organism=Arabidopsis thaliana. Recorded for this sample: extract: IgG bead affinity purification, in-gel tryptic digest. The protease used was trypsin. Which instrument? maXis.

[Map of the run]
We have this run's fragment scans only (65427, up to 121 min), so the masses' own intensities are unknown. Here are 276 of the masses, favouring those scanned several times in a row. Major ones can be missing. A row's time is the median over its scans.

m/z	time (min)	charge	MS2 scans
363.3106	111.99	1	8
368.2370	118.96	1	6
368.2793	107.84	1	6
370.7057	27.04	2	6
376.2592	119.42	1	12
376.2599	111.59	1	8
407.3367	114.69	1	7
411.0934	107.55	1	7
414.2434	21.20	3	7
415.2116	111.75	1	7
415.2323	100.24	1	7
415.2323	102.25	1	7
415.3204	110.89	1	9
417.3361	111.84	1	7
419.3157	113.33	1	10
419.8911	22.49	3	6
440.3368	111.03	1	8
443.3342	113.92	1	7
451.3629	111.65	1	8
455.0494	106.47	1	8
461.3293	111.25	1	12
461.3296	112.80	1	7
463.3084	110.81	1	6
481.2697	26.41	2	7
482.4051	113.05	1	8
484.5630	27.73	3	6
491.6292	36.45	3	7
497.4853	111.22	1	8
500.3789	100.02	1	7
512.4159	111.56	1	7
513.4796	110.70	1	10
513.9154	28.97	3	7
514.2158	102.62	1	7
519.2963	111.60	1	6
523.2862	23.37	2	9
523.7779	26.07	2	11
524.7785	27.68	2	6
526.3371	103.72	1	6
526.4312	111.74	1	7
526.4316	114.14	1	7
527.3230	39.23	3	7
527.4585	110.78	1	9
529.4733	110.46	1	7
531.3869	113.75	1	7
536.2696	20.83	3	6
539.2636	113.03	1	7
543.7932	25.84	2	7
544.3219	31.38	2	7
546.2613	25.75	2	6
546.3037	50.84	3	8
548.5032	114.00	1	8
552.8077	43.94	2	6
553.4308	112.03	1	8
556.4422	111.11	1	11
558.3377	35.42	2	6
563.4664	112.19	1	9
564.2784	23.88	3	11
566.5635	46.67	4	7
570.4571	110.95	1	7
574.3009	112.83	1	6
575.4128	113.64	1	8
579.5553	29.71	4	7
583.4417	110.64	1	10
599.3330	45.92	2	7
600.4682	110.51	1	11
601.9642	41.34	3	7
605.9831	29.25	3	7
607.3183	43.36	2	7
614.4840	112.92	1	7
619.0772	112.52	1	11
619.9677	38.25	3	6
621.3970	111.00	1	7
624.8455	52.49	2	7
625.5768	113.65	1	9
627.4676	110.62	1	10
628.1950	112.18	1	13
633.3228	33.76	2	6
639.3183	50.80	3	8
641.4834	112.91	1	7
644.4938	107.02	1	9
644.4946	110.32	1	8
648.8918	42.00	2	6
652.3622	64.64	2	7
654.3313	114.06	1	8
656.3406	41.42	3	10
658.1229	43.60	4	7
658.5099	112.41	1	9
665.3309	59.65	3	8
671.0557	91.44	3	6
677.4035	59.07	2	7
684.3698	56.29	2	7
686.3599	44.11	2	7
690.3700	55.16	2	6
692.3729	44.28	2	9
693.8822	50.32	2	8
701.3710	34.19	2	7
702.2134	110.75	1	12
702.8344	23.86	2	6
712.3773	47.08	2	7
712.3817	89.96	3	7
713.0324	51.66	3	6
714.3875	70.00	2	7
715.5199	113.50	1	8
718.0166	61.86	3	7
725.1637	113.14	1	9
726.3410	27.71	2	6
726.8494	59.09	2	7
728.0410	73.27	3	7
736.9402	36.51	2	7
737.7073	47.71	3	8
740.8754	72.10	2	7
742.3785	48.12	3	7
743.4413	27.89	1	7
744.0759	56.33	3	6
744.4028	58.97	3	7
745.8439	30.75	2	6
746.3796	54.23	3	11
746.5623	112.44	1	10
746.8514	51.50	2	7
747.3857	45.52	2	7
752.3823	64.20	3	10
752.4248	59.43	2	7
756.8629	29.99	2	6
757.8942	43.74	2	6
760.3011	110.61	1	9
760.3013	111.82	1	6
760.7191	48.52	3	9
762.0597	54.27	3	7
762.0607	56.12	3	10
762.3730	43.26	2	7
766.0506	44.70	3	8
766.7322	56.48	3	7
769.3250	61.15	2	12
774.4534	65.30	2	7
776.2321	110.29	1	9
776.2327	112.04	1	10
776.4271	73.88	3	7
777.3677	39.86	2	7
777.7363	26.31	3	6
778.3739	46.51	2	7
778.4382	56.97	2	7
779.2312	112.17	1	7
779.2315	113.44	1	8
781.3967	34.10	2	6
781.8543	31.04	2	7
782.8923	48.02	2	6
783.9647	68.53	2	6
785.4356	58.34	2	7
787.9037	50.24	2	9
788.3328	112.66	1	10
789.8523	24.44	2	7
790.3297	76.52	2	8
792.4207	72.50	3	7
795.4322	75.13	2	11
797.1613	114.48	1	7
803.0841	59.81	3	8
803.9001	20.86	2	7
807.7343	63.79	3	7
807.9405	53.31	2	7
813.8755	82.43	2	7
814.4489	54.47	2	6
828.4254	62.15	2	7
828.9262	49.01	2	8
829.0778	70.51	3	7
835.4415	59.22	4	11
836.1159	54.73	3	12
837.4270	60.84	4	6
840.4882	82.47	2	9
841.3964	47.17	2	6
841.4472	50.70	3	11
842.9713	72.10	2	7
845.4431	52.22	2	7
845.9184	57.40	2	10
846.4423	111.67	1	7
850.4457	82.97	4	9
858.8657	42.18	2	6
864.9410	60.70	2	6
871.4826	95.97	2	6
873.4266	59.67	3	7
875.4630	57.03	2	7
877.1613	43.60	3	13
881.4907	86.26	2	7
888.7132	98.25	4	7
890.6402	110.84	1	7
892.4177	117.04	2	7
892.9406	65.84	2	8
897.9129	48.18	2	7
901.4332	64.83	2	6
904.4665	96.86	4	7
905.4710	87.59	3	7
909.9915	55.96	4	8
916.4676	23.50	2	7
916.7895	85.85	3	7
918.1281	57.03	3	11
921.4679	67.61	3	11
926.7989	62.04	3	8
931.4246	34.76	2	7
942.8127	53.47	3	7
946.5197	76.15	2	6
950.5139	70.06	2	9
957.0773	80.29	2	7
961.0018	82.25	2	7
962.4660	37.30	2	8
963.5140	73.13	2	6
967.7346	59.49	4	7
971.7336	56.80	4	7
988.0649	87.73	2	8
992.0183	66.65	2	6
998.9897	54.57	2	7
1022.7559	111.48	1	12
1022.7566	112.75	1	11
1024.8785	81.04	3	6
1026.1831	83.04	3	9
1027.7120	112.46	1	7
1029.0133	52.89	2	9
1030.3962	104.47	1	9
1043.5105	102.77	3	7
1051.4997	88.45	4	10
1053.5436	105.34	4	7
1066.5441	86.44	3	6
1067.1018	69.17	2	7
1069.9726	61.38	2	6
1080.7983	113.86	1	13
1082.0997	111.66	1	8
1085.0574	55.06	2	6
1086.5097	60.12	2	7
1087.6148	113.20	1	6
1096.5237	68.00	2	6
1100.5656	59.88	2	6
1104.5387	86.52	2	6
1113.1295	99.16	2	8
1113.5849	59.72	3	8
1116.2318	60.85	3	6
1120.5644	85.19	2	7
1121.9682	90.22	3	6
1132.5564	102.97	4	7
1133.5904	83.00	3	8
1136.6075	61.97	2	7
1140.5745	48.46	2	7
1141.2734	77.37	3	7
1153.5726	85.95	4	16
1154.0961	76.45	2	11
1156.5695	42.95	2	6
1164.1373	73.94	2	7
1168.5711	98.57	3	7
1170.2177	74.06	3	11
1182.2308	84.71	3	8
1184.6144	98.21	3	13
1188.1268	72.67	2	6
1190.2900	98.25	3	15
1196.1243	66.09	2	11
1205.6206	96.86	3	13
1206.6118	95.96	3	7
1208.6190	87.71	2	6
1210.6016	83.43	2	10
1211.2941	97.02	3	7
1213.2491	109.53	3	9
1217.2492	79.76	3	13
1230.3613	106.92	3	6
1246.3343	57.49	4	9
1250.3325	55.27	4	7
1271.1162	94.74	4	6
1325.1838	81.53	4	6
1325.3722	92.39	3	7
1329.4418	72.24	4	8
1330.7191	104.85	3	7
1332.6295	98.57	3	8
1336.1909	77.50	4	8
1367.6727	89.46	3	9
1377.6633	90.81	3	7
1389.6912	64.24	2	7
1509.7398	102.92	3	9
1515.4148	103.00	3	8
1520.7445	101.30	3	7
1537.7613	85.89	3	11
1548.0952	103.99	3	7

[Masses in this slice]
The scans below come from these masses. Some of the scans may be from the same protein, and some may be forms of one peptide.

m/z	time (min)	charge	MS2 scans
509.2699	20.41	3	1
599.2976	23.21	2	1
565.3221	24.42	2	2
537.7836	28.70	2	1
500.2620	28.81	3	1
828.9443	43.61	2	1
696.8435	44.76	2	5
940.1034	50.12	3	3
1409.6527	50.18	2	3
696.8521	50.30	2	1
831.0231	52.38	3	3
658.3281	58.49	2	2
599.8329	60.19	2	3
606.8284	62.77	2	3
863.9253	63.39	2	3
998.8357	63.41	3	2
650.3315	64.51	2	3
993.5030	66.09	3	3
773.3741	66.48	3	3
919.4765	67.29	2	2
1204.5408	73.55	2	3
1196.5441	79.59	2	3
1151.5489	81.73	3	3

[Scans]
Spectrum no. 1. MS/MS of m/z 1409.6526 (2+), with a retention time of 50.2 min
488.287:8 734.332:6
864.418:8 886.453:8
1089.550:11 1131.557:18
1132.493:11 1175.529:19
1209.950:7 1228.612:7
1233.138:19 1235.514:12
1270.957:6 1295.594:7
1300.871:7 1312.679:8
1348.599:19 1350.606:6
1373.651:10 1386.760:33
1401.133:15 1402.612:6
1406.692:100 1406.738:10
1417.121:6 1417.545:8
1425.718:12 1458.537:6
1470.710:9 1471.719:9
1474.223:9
Annotation:
ion	m/z
y4	488.29
y10	1131.56
y12	1373.65
y13	1470.71
b6	734.33
b11	1235.51
b12	1348.60
parent-NH3++	1401.13
y13 isotope	1471.72
Best candidate: ALEEQYGGEEELPQNNPGFNNPPFK
Match probability: 0.90
Next best: nothing close
Source protein: Ubiquitin C-terminal hydrolase 13 (UBP13, Q84WU2)

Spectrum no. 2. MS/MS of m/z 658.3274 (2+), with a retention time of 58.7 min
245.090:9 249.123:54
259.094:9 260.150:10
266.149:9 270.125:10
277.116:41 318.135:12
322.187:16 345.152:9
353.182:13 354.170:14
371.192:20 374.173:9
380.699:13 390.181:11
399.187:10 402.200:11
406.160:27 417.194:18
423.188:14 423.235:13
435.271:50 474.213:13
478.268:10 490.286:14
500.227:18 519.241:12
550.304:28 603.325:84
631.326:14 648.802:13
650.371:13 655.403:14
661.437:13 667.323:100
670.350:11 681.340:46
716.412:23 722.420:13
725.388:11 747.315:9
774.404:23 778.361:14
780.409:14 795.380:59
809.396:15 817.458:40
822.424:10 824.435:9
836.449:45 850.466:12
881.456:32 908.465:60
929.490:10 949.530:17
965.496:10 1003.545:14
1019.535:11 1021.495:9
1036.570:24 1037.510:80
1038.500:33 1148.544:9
Annotation:
ion	m/z
y3	423.24
y5	667.32
y6	780.41
y7	881.46
b2	249.12
y5-CH4SO	603.33
y6-CH4SO	716.41
y7-CH4SO	817.46
b3-H2O	417.19
b5-H2O	631.33
Best candidate: FTWTIPM(+15.99)FTR
Match probability: 0.99
Next best: nothing close
Source protein: Ubiquitin C-terminal hydrolase 13 (UBP13, Q84WU2)
Apparently also in the isolation window: FEELNMDLFR, charge 2, m/z 657.31; its peaks: b2 277.12, y2 322.19, b3 406.16, y3 435.27, y5 681.34, y6 795.38, y7 908.47, y8 1037.51

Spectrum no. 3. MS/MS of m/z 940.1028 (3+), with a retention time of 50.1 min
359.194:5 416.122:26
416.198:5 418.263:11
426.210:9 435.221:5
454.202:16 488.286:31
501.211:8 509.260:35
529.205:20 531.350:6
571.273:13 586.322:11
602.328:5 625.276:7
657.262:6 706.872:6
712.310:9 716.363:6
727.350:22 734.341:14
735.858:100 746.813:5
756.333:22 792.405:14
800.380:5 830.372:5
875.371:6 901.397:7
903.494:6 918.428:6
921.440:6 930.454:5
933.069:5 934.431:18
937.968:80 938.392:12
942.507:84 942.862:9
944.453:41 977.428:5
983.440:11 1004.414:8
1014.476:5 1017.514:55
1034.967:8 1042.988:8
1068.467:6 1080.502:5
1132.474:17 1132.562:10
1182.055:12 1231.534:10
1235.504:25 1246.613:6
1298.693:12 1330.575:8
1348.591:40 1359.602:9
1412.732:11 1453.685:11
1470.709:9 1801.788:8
The same neutral mass as scan 1, at another charge and at about the same time. The peaks in common include scan 1's b6, b11, b12, y4 and y13.
Annotation:
ion	m/z
y4	488.29
y5	602.33
y9	1017.51
y9++	509.26
y13	1470.71
y13++	735.86
y14++	792.41
y16++	921.44
y18++	1014.48
y19++	1042.99
b5	571.27
b6	734.34
b9	977.43
b11	1235.50
b12	1348.59
b16	1801.79
y13-NH3	1453.69
y13-NH3++	727.35
b8-H2O	830.37
b12-H2O	1330.58
parent-NH3+++	934.43
internal-PQNN	454.20
Best candidate: ALEEQYGGEEELPQNNPGFNNPPFK
Match probability: 0.90
Next best: nothing close
Source protein: Ubiquitin C-terminal hydrolase 13 (UBP13, Q84WU2)

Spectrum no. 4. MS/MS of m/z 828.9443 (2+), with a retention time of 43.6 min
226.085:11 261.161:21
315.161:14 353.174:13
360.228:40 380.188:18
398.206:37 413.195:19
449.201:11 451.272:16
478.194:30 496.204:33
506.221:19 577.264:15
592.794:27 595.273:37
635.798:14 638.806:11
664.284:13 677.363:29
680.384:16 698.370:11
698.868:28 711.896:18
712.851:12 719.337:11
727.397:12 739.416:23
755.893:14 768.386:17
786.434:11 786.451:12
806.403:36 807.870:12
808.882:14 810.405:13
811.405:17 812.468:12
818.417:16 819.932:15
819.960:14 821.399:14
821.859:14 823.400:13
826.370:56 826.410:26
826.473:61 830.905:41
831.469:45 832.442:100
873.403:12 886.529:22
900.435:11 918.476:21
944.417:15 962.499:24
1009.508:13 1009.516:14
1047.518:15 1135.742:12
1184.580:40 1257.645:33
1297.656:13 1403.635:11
Annotation:
ion	m/z
y8	918.48
y9	1047.52
y10	1184.58
y10++	592.79
y11	1297.66
y12++	698.87
b2	261.16
b3	360.23
b6	739.42
b13++	755.89
parent-H2O++	819.93
Best candidate: FLVIHEGETLEEIK
Match probability: 0.80
Next best: something unlisted - 0.20
Source protein: Ubiquitin C-terminal hydrolase 13 (UBP13, Q84WU2) (or a close relative), if the peptide is right

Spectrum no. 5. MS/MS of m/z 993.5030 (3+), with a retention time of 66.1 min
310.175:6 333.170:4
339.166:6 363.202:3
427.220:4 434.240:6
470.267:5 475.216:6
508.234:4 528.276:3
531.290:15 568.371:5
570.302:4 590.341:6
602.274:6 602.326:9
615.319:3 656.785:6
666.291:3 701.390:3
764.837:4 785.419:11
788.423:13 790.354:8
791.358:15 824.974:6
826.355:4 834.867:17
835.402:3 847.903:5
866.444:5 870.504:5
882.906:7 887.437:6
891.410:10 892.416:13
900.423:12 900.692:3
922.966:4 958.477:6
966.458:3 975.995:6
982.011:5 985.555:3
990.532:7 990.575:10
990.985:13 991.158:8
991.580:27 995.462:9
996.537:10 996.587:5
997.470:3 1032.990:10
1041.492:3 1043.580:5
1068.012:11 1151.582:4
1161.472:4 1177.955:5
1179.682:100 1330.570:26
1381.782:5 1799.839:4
Annotation:
ion	m/z
y2	310.18
y6	785.42
y10	1179.68
y10++	590.34
y15++	824.97
b5	602.27
b12	1330.57
b14++	764.84
b17	1799.84
b17++	900.42
b12-H2O++	656.79
b15-H2O++	791.36
b16-H2O++	834.87
b17-H2O++	891.41
Best candidate: AVYHMPTTENDAPTASIPLALQSLFYK
Match probability: 0.60
Next best: something unlisted - 0.40
Source protein: Ubiquitin C-terminal hydrolase 13 (UBP13, Q84WU2) (or a close relative), if the peptide is right

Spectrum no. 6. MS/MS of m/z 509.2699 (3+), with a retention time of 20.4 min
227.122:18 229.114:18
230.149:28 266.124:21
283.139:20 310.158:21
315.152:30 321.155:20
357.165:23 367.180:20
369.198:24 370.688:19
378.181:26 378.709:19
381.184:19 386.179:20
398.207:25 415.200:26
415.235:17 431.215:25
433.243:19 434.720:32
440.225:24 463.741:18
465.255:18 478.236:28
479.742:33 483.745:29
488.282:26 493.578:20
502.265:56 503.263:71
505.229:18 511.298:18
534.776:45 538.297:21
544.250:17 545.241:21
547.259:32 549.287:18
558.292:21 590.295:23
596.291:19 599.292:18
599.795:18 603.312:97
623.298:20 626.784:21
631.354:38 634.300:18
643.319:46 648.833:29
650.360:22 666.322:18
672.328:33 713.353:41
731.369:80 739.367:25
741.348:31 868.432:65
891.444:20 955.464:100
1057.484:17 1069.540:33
Annotation:
ion	m/z
y4	488.28
y5	603.31
y6	731.37
y7	868.43
y7++	434.72
y8	955.46
y8++	478.24
y9++	534.78
y10++	599.29
y11++	648.83
b2	230.15
y6-H2O	713.35
y10-H2O++	590.30
parent-H2O+++	503.26
y10++ isotope	599.80
Best candidate: TKVELSHQDAELR
Match probability: 0.99
Next best: nothing close
Source protein: Ubiquitin C-terminal hydrolase 13 (UBP13, Q84WU2)

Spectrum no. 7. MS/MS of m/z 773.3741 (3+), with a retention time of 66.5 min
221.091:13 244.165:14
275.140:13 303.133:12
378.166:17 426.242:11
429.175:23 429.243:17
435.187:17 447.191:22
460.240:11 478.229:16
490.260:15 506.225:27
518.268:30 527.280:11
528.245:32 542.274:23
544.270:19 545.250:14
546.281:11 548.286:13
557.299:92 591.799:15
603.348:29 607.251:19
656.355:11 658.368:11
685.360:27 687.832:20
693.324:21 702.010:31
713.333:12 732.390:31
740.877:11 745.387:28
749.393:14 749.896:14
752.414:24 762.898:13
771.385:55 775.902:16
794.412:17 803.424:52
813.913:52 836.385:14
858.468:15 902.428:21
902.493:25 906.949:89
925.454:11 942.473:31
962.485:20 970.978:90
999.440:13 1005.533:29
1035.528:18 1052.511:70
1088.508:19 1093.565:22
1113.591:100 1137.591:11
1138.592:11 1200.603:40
Annotation:
ion	m/z
y2	244.17
y4	429.24
y5	544.27
y7	794.41
y10	1093.57
y12++	685.36
y13++	749.39
y14++	813.91
y15++	906.95
y16++	942.47
y17++	970.98
y18++	1052.51
y18+++	702.01
b3	378.17
b4	435.19
b5	506.23
y13-NH3++	740.88
a5	478.23
internal-WEQY	607.25
y13++ isotope	749.90
Best candidate: DVYGAWEQYLGLEHIDNAPK
Match probability: 0.99
Next best: nothing close
Source protein: Ubiquitin C-terminal hydrolase 13 (UBP13, Q84WU2)

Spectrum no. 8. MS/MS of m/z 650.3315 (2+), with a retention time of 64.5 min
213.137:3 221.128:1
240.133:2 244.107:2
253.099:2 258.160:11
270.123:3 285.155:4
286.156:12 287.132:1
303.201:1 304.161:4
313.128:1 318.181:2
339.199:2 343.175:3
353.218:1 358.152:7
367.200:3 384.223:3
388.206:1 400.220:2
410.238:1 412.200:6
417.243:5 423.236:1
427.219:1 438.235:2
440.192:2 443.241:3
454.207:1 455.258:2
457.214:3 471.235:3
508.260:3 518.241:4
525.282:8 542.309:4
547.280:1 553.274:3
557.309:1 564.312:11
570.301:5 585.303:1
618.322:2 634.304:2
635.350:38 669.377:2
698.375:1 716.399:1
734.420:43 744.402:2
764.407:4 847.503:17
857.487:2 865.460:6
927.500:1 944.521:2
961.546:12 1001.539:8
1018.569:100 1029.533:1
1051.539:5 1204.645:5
Against scan 2, the neutral mass is about 15.99 Da lighter. Shared peaks include that scan's y3. Shifted by that mass: that scan's y6 to 764.41, y7 to 865.46.
Annotation:
ion	m/z
y3	423.24
y6	764.41
y7	865.46
y8	1051.54
y2-H2O	258.16
y5-NH3	634.30
b4-H2O	518.24
a2	221.13
Best candidate: FTWTIPMFTR
Match probability: 0.90
Next best: nothing close
Source protein: Ubiquitin C-terminal hydrolase 13 (UBP13, Q84WU2)

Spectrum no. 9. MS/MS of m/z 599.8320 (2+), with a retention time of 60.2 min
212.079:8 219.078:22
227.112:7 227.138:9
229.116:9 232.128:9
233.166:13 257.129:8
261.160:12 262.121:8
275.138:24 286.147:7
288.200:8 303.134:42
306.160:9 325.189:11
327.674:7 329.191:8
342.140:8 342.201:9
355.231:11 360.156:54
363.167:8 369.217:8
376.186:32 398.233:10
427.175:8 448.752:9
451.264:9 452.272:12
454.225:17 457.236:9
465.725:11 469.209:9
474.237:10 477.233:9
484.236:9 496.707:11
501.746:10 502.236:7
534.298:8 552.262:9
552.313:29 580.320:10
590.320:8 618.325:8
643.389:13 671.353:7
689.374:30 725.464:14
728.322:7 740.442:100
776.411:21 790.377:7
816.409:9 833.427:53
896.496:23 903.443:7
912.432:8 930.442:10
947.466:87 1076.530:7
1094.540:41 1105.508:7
Annotation:
ion	m/z
y5	643.39
y6	740.44
b2	303.13
b3	360.16
b8	896.50
a2	275.14
internal-PVQ	325.19
Best candidate: (+26.02)-EFGVPVQLQR
Match probability: 0.85
Next best: something unlisted - 0.15
Source protein: Ubiquitin C-terminal hydrolase 13 (UBP13, Q84WU2) (or a close relative)

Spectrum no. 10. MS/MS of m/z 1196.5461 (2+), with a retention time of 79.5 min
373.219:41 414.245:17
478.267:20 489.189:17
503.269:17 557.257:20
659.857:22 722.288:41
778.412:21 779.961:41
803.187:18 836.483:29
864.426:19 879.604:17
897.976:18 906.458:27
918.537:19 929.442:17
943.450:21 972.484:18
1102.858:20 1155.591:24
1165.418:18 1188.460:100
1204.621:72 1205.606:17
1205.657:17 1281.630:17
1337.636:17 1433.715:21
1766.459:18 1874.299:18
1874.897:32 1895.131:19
Annotation:
ion	m/z
y3	373.22
y6	778.41
y10	1204.62
y16	1874.90
b6	722.29
b10	1188.46
y16-NH3++	929.44
Best candidate: ESDWGFTSFMPLSELYEPTR
Match probability: 0.90
Next best: nothing close
Source protein: Ubiquitin C-terminal hydrolase 13 (UBP13, Q84WU2)

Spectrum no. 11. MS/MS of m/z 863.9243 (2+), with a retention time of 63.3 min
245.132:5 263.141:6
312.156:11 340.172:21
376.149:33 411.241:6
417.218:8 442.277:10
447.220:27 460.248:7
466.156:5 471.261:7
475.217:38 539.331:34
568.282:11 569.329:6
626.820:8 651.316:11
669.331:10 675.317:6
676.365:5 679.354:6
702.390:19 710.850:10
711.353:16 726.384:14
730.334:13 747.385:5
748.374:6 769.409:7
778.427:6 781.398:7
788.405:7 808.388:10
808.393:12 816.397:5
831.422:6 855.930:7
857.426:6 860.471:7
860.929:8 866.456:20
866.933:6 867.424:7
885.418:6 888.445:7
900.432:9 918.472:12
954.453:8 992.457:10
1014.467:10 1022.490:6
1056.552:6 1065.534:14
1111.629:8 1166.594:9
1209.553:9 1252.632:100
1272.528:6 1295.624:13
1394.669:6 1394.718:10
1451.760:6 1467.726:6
Annotation:
ion	m/z
y3	417.22
y5	679.35
y6	808.39
y10	1252.63
y10++	626.82
b3	376.15
b4	475.22
a4	447.22
internal-PDV	312.16
Best candidate: YPDVPSFLEYVQNR
Match probability: 0.90
Next best: nothing close
Source protein: Ubiquitin C-terminal hydrolase 13 (UBP13, Q84WU2)

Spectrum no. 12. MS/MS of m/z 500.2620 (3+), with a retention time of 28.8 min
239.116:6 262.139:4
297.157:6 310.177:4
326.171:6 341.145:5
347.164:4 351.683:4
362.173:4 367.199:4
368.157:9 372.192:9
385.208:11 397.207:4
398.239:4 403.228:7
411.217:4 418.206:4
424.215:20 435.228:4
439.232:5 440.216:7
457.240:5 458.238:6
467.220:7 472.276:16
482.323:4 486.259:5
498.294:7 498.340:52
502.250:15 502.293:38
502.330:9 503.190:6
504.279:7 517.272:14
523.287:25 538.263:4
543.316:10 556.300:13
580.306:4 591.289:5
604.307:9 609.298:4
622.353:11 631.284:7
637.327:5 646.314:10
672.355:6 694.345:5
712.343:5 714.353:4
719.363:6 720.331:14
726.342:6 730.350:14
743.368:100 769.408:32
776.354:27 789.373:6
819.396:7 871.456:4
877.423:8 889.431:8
Annotation:
ion	m/z
y2	310.18
y3	367.20
y4	424.22
y5	523.29
y6	622.35
b5	631.28
b6	730.35
b7	877.42
b3-H2O	411.22
b6-H2O	712.34
Best candidate: KHYSDVFVVGGYK
Match probability: 0.90
Next best: nothing close
Source protein: Ubiquitin C-terminal hydrolase 13 (UBP13, Q84WU2) (or a close relative)

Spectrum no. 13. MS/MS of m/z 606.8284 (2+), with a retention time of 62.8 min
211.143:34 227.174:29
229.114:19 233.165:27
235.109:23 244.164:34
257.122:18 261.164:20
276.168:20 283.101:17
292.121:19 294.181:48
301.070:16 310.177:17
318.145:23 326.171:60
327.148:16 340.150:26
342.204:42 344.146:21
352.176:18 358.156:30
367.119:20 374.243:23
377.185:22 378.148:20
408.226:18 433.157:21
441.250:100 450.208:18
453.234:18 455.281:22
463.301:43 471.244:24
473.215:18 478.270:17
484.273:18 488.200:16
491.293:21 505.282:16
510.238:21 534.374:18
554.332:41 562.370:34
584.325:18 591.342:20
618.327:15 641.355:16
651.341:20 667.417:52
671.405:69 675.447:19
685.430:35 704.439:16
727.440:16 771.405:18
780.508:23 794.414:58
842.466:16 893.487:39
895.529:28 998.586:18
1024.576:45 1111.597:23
Annotation:
ion	m/z
y2	294.18
y3	441.25
y4	554.33
y5	667.42
y6	780.51
y7	895.53
y8	1024.58
y9	1111.60
b4	433.16
internal-DIL	342.20
internal-LLF	374.24
internal-LFF	408.23
internal-EDIL	471.24
Best candidate: TSEDILLFFK
Match probability: 0.99
Next best: nothing close
Source protein: Ubiquitin C-terminal hydrolase 13 (UBP13, Q84WU2)

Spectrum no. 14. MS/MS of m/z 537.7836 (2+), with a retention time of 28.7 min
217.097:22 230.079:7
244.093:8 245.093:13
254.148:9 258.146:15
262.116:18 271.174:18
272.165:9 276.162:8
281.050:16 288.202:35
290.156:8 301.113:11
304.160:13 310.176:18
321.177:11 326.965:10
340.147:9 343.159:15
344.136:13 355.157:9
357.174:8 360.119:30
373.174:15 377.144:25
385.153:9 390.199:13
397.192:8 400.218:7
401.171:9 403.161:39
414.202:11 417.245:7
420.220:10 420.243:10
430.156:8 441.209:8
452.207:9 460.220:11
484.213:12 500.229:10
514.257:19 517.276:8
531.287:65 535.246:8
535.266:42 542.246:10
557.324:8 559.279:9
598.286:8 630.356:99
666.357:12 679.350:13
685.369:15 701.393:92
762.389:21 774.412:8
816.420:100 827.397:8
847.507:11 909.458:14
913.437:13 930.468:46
Annotation: nothing assigned
Best candidate: not identified

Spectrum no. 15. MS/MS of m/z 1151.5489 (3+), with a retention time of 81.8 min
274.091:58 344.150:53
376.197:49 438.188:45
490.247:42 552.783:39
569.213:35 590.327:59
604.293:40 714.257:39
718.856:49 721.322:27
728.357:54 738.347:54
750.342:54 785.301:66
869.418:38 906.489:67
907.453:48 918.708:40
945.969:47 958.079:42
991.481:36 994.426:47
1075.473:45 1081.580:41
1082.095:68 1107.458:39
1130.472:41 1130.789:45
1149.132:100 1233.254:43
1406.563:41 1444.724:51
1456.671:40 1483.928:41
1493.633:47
Annotation: nothing assigned
Best candidate: not identified

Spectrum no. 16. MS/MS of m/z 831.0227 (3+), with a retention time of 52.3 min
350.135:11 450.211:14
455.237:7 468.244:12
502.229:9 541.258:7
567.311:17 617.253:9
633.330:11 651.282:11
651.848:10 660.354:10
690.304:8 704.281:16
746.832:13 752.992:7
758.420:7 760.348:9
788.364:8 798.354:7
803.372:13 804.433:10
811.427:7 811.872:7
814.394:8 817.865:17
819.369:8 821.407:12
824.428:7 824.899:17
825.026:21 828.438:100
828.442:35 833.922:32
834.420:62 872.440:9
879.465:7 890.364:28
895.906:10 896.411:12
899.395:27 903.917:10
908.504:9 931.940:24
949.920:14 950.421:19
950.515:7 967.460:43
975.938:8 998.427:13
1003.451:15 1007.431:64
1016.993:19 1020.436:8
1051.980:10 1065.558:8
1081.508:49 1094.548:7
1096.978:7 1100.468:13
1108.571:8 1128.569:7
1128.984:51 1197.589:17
Annotation:
ion	m/z
y6	758.42
y12++	760.35
y13++	817.87
y14++	899.40
y15++	949.92
y16++	1007.43
y17++	1100.47
y18++	1128.98
y18+++	752.99
y16-H2O++	998.43
y18-CH4SO++	1096.98
parent-H2O+++	825.03
internal-DSF	350.14
y15++ isotope	950.42
Best candidate: SFGWDTYDSFM(+15.99)QHDVQELNR
Match probability: 0.90
Next best: nothing close
Source protein: Ubiquitin C-terminal hydrolase 13 (UBP13, Q84WU2) (or a close relative)

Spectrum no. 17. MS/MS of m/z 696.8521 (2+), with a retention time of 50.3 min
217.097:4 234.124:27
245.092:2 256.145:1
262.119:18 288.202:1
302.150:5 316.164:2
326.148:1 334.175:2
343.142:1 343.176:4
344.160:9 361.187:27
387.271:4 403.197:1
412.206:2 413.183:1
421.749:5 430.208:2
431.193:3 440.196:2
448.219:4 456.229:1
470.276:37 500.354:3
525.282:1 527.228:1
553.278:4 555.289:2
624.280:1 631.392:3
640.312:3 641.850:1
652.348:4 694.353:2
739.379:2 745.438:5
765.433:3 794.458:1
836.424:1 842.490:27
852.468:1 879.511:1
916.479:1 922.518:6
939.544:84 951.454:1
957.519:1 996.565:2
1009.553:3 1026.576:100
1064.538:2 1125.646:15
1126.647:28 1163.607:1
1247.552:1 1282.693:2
Annotation:
ion	m/z
y2	288.20
y6	794.46
y7	957.52
Best candidate: YSNAYMLVYIR
Match probability: 0.90
Next best: nothing close
Source protein: Ubiquitin C-terminal hydrolase 13 (UBP13, Q84WU2) (or a close relative)

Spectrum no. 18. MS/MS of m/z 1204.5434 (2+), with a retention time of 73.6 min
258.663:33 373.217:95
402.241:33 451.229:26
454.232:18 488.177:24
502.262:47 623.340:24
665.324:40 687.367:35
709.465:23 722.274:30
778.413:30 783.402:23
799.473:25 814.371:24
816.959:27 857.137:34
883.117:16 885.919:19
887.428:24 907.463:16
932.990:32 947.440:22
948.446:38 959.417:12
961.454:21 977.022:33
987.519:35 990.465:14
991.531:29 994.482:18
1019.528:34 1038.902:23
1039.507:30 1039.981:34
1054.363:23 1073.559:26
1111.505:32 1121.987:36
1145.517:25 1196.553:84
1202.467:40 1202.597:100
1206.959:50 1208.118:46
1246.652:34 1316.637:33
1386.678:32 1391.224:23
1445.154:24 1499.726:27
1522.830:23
Compared with scan 10, this peptide measures about 15.99 Da heavier. Recurring here: that scan's b6, y3 and y6.
Annotation:
ion	m/z
y3	373.22
y4	502.26
y5	665.32
y6	778.41
y7	907.46
y8	994.48
b6	722.27
Best candidate: ESDWGFTSFM(+15.99)PLSELYEPTR
Match probability: 0.90
Next best: nothing close
Source protein: Ubiquitin C-terminal hydrolase 13 (UBP13, Q84WU2)

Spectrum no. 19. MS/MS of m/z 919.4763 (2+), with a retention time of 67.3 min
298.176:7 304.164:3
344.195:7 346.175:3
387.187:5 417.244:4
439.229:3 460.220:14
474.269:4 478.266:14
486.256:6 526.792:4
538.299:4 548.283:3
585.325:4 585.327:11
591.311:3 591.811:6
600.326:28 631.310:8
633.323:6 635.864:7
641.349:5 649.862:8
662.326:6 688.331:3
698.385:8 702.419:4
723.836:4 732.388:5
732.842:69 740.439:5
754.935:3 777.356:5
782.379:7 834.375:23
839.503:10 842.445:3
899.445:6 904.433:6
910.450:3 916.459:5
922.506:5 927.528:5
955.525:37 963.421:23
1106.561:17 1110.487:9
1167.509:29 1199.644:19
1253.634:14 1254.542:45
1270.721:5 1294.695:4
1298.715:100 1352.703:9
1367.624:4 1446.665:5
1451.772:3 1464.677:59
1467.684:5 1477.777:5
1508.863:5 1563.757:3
Annotation:
ion	m/z
y10	1106.56
y11	1253.63
y12	1352.70
y13	1451.77
b4	387.19
b5	486.26
b6	585.33
b7	732.39
Best candidate: GSELVVFPEAFIGGYPR
Match probability: 0.90
Next best: nothing close
Source protein: Nitrilase 2 (NIT2, P32962)

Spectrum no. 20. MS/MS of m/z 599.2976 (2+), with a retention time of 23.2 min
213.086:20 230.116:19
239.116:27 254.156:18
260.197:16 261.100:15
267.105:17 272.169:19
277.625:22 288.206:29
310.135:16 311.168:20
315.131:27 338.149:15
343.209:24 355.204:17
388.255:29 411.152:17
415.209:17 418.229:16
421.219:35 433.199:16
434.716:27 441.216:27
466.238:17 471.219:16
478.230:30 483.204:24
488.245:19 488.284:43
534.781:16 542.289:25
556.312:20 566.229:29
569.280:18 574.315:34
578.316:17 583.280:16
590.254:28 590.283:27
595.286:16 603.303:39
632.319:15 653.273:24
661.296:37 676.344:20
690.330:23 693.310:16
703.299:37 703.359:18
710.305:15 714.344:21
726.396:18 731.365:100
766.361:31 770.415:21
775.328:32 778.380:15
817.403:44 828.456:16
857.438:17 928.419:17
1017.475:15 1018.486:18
Compared with scan 6, the neutral mass is about 328.21 Da lighter. The peaks in common include that scan's y4, y5, y6, y7++, y8++ and y9++.
Annotation:
ion	m/z
y2	288.21
y4	488.28
y5	603.30
y6	731.37
y7++	434.72
y8++	478.23
y9++	534.78
b5	595.29
b6	710.31
y6-NH3	714.34
parent-H2O++	590.28
internal-QDA	315.13
internal-LSHQ	466.24
Best candidate: ELSHQDAELR
Match probability: 0.99
Next best: nothing close
Source protein: Ubiquitin C-terminal hydrolase 13 (UBP13, Q84WU2)

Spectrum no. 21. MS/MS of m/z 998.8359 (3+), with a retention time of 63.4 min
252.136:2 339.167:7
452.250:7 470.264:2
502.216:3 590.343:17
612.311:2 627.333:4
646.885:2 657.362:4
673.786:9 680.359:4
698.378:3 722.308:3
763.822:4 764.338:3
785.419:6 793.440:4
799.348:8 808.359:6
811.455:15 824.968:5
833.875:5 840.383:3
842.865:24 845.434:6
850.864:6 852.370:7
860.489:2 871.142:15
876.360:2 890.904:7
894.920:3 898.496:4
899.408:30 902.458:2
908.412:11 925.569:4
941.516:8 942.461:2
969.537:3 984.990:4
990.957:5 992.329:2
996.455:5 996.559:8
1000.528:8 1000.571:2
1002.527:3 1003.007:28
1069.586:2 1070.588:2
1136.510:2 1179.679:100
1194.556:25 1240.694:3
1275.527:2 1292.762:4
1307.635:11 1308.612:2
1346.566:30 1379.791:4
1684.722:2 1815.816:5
Annotation:
ion	m/z
y5	657.36
y6	785.42
y7	898.50
y8	969.54
y10	1179.68
y10++	590.34
y11	1292.76
y11++	646.89
y12	1379.79
y15++	824.97
y16++	860.49
b11	1275.53
b12	1346.57
b12++	673.79
b13++	722.31
b15++	808.36
b17	1815.82
b17++	908.41
b8-H2O	899.41
b14-H2O++	763.82
b15-H2O++	799.35
b16-H2O	1684.72
b16-H2O++	842.87
internal-PTASI	470.26
Best candidate: AVYHM(+15.99)PTTENDAPTASIPLALQSLFYK
Match probability: 0.90
Next best: nothing close
Source protein: Ubiquitin C-terminal hydrolase 13 (UBP13, Q84WU2) (or a close relative)

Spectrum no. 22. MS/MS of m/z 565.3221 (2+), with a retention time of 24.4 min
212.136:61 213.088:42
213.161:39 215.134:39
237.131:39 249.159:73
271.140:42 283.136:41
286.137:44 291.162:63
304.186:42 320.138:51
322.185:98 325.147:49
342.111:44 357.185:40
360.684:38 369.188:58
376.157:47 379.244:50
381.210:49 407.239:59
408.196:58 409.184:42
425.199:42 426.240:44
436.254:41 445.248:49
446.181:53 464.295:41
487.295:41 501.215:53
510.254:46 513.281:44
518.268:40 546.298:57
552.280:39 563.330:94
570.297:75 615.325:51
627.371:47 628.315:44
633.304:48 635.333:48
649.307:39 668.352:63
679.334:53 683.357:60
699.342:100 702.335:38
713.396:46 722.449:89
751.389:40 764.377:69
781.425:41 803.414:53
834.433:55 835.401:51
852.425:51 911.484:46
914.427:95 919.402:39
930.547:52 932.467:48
Annotation:
ion	m/z
y6	722.45
y8	930.55
b3	271.14
b4	408.20
b6	668.35
b7-H2O	751.39
b8-H2O	852.43
Best candidate: AQAHLFTTIK
Match probability: 0.90
Next best: nothing close
Source protein: Ubiquitin C-terminal hydrolase 13 (UBP13, Q84WU2)

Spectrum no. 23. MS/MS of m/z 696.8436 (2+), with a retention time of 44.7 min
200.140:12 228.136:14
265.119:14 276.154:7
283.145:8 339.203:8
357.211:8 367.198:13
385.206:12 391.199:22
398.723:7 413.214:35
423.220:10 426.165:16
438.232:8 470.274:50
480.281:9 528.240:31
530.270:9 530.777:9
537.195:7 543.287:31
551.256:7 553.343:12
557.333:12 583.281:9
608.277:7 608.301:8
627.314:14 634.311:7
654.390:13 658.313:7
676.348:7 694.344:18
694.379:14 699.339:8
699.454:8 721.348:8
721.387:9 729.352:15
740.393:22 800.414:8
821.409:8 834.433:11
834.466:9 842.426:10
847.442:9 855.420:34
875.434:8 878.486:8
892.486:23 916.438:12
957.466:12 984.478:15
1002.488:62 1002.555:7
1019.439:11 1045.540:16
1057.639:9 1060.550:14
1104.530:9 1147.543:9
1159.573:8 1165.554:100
Annotation:
ion	m/z
y2	276.15
y3	413.21
y4	528.24
y5	627.31
y6	740.39
y7	855.42
y8	1002.49
y9	1165.55
y9++	583.28
b2	228.14
b3	391.20
y8-H2O	984.48
y9-H2O	1147.54
b7-H2O	847.44
a2	200.14
internal-YFD	426.17
Best candidate: NIYFDLVDHEK
Match probability: 0.99
Next best: nothing close
Source protein: Ubiquitin C-terminal hydrolase 13 (UBP13, Q84WU2)

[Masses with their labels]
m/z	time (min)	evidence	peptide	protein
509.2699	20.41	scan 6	TKVELSHQDAELR	UBP13
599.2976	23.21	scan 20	ELSHQDAELR	UBP13
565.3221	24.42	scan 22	AQAHLFTTIK	UBP13
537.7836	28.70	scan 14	unassigned	-
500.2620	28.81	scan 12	KHYSDVFVVGGYK	UBP13 (or a close relative)
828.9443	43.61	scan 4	FLVIHEGETLEEIK (uncertain)	UBP13 (or a close relative), if the peptide is right
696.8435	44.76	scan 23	NIYFDLVDHEK	UBP13
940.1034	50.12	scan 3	ALEEQYGGEEELPQNNPGFNNPPFK	UBP13
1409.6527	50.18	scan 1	ALEEQYGGEEELPQNNPGFNNPPFK	UBP13
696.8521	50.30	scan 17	YSNAYMLVYIR	UBP13 (or a close relative)
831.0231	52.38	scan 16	SFGWDTYDSFM(+15.99)QHDVQELNR	UBP13 (or a close relative)
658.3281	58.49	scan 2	FTWTIPM(+15.99)FTR	UBP13
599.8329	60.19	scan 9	(+26.02)-EFGVPVQLQR	UBP13 (or a close relative)
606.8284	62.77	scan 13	TSEDILLFFK	UBP13
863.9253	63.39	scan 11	YPDVPSFLEYVQNR	UBP13
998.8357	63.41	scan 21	AVYHM(+15.99)PTTENDAPTASIPLALQSLFYK	UBP13 (or a close relative)
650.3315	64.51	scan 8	FTWTIPMFTR	UBP13
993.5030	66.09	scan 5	AVYHMPTTENDAPTASIPLALQSLFYK (uncertain)	UBP13 (or a close relative), if the peptide is right
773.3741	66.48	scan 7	DVYGAWEQYLGLEHIDNAPK	UBP13
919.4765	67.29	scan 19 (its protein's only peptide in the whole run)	GSELVVFPEAFIGGYPR	NIT2 (rests on one peptide)
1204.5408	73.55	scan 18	ESDWGFTSFM(+15.99)PLSELYEPTR	UBP13
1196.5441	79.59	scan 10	ESDWGFTSFMPLSELYEPTR	UBP13
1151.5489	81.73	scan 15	unassigned	-

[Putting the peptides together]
- Scans 1, 2, 3, 6, 7, 8, 9, 10, 11, 12, 13, 16, 17, 18, 20, 21, 22 and 23: 15 peptides of Ubiquitin C-terminal hydrolase 13 (UBP13, Q84WU2). These scans cover residues 56-65, 70-82, 145-164, 225-251, 267-286, 483-507, 511-521, 560-569, 583-593, 615-624, 687-696, 787-800, 936-948 and 1076-1095 of its 1115 residues. 5 of the peptides could also come from a close relative. Scans 4 and 5 may belong here too.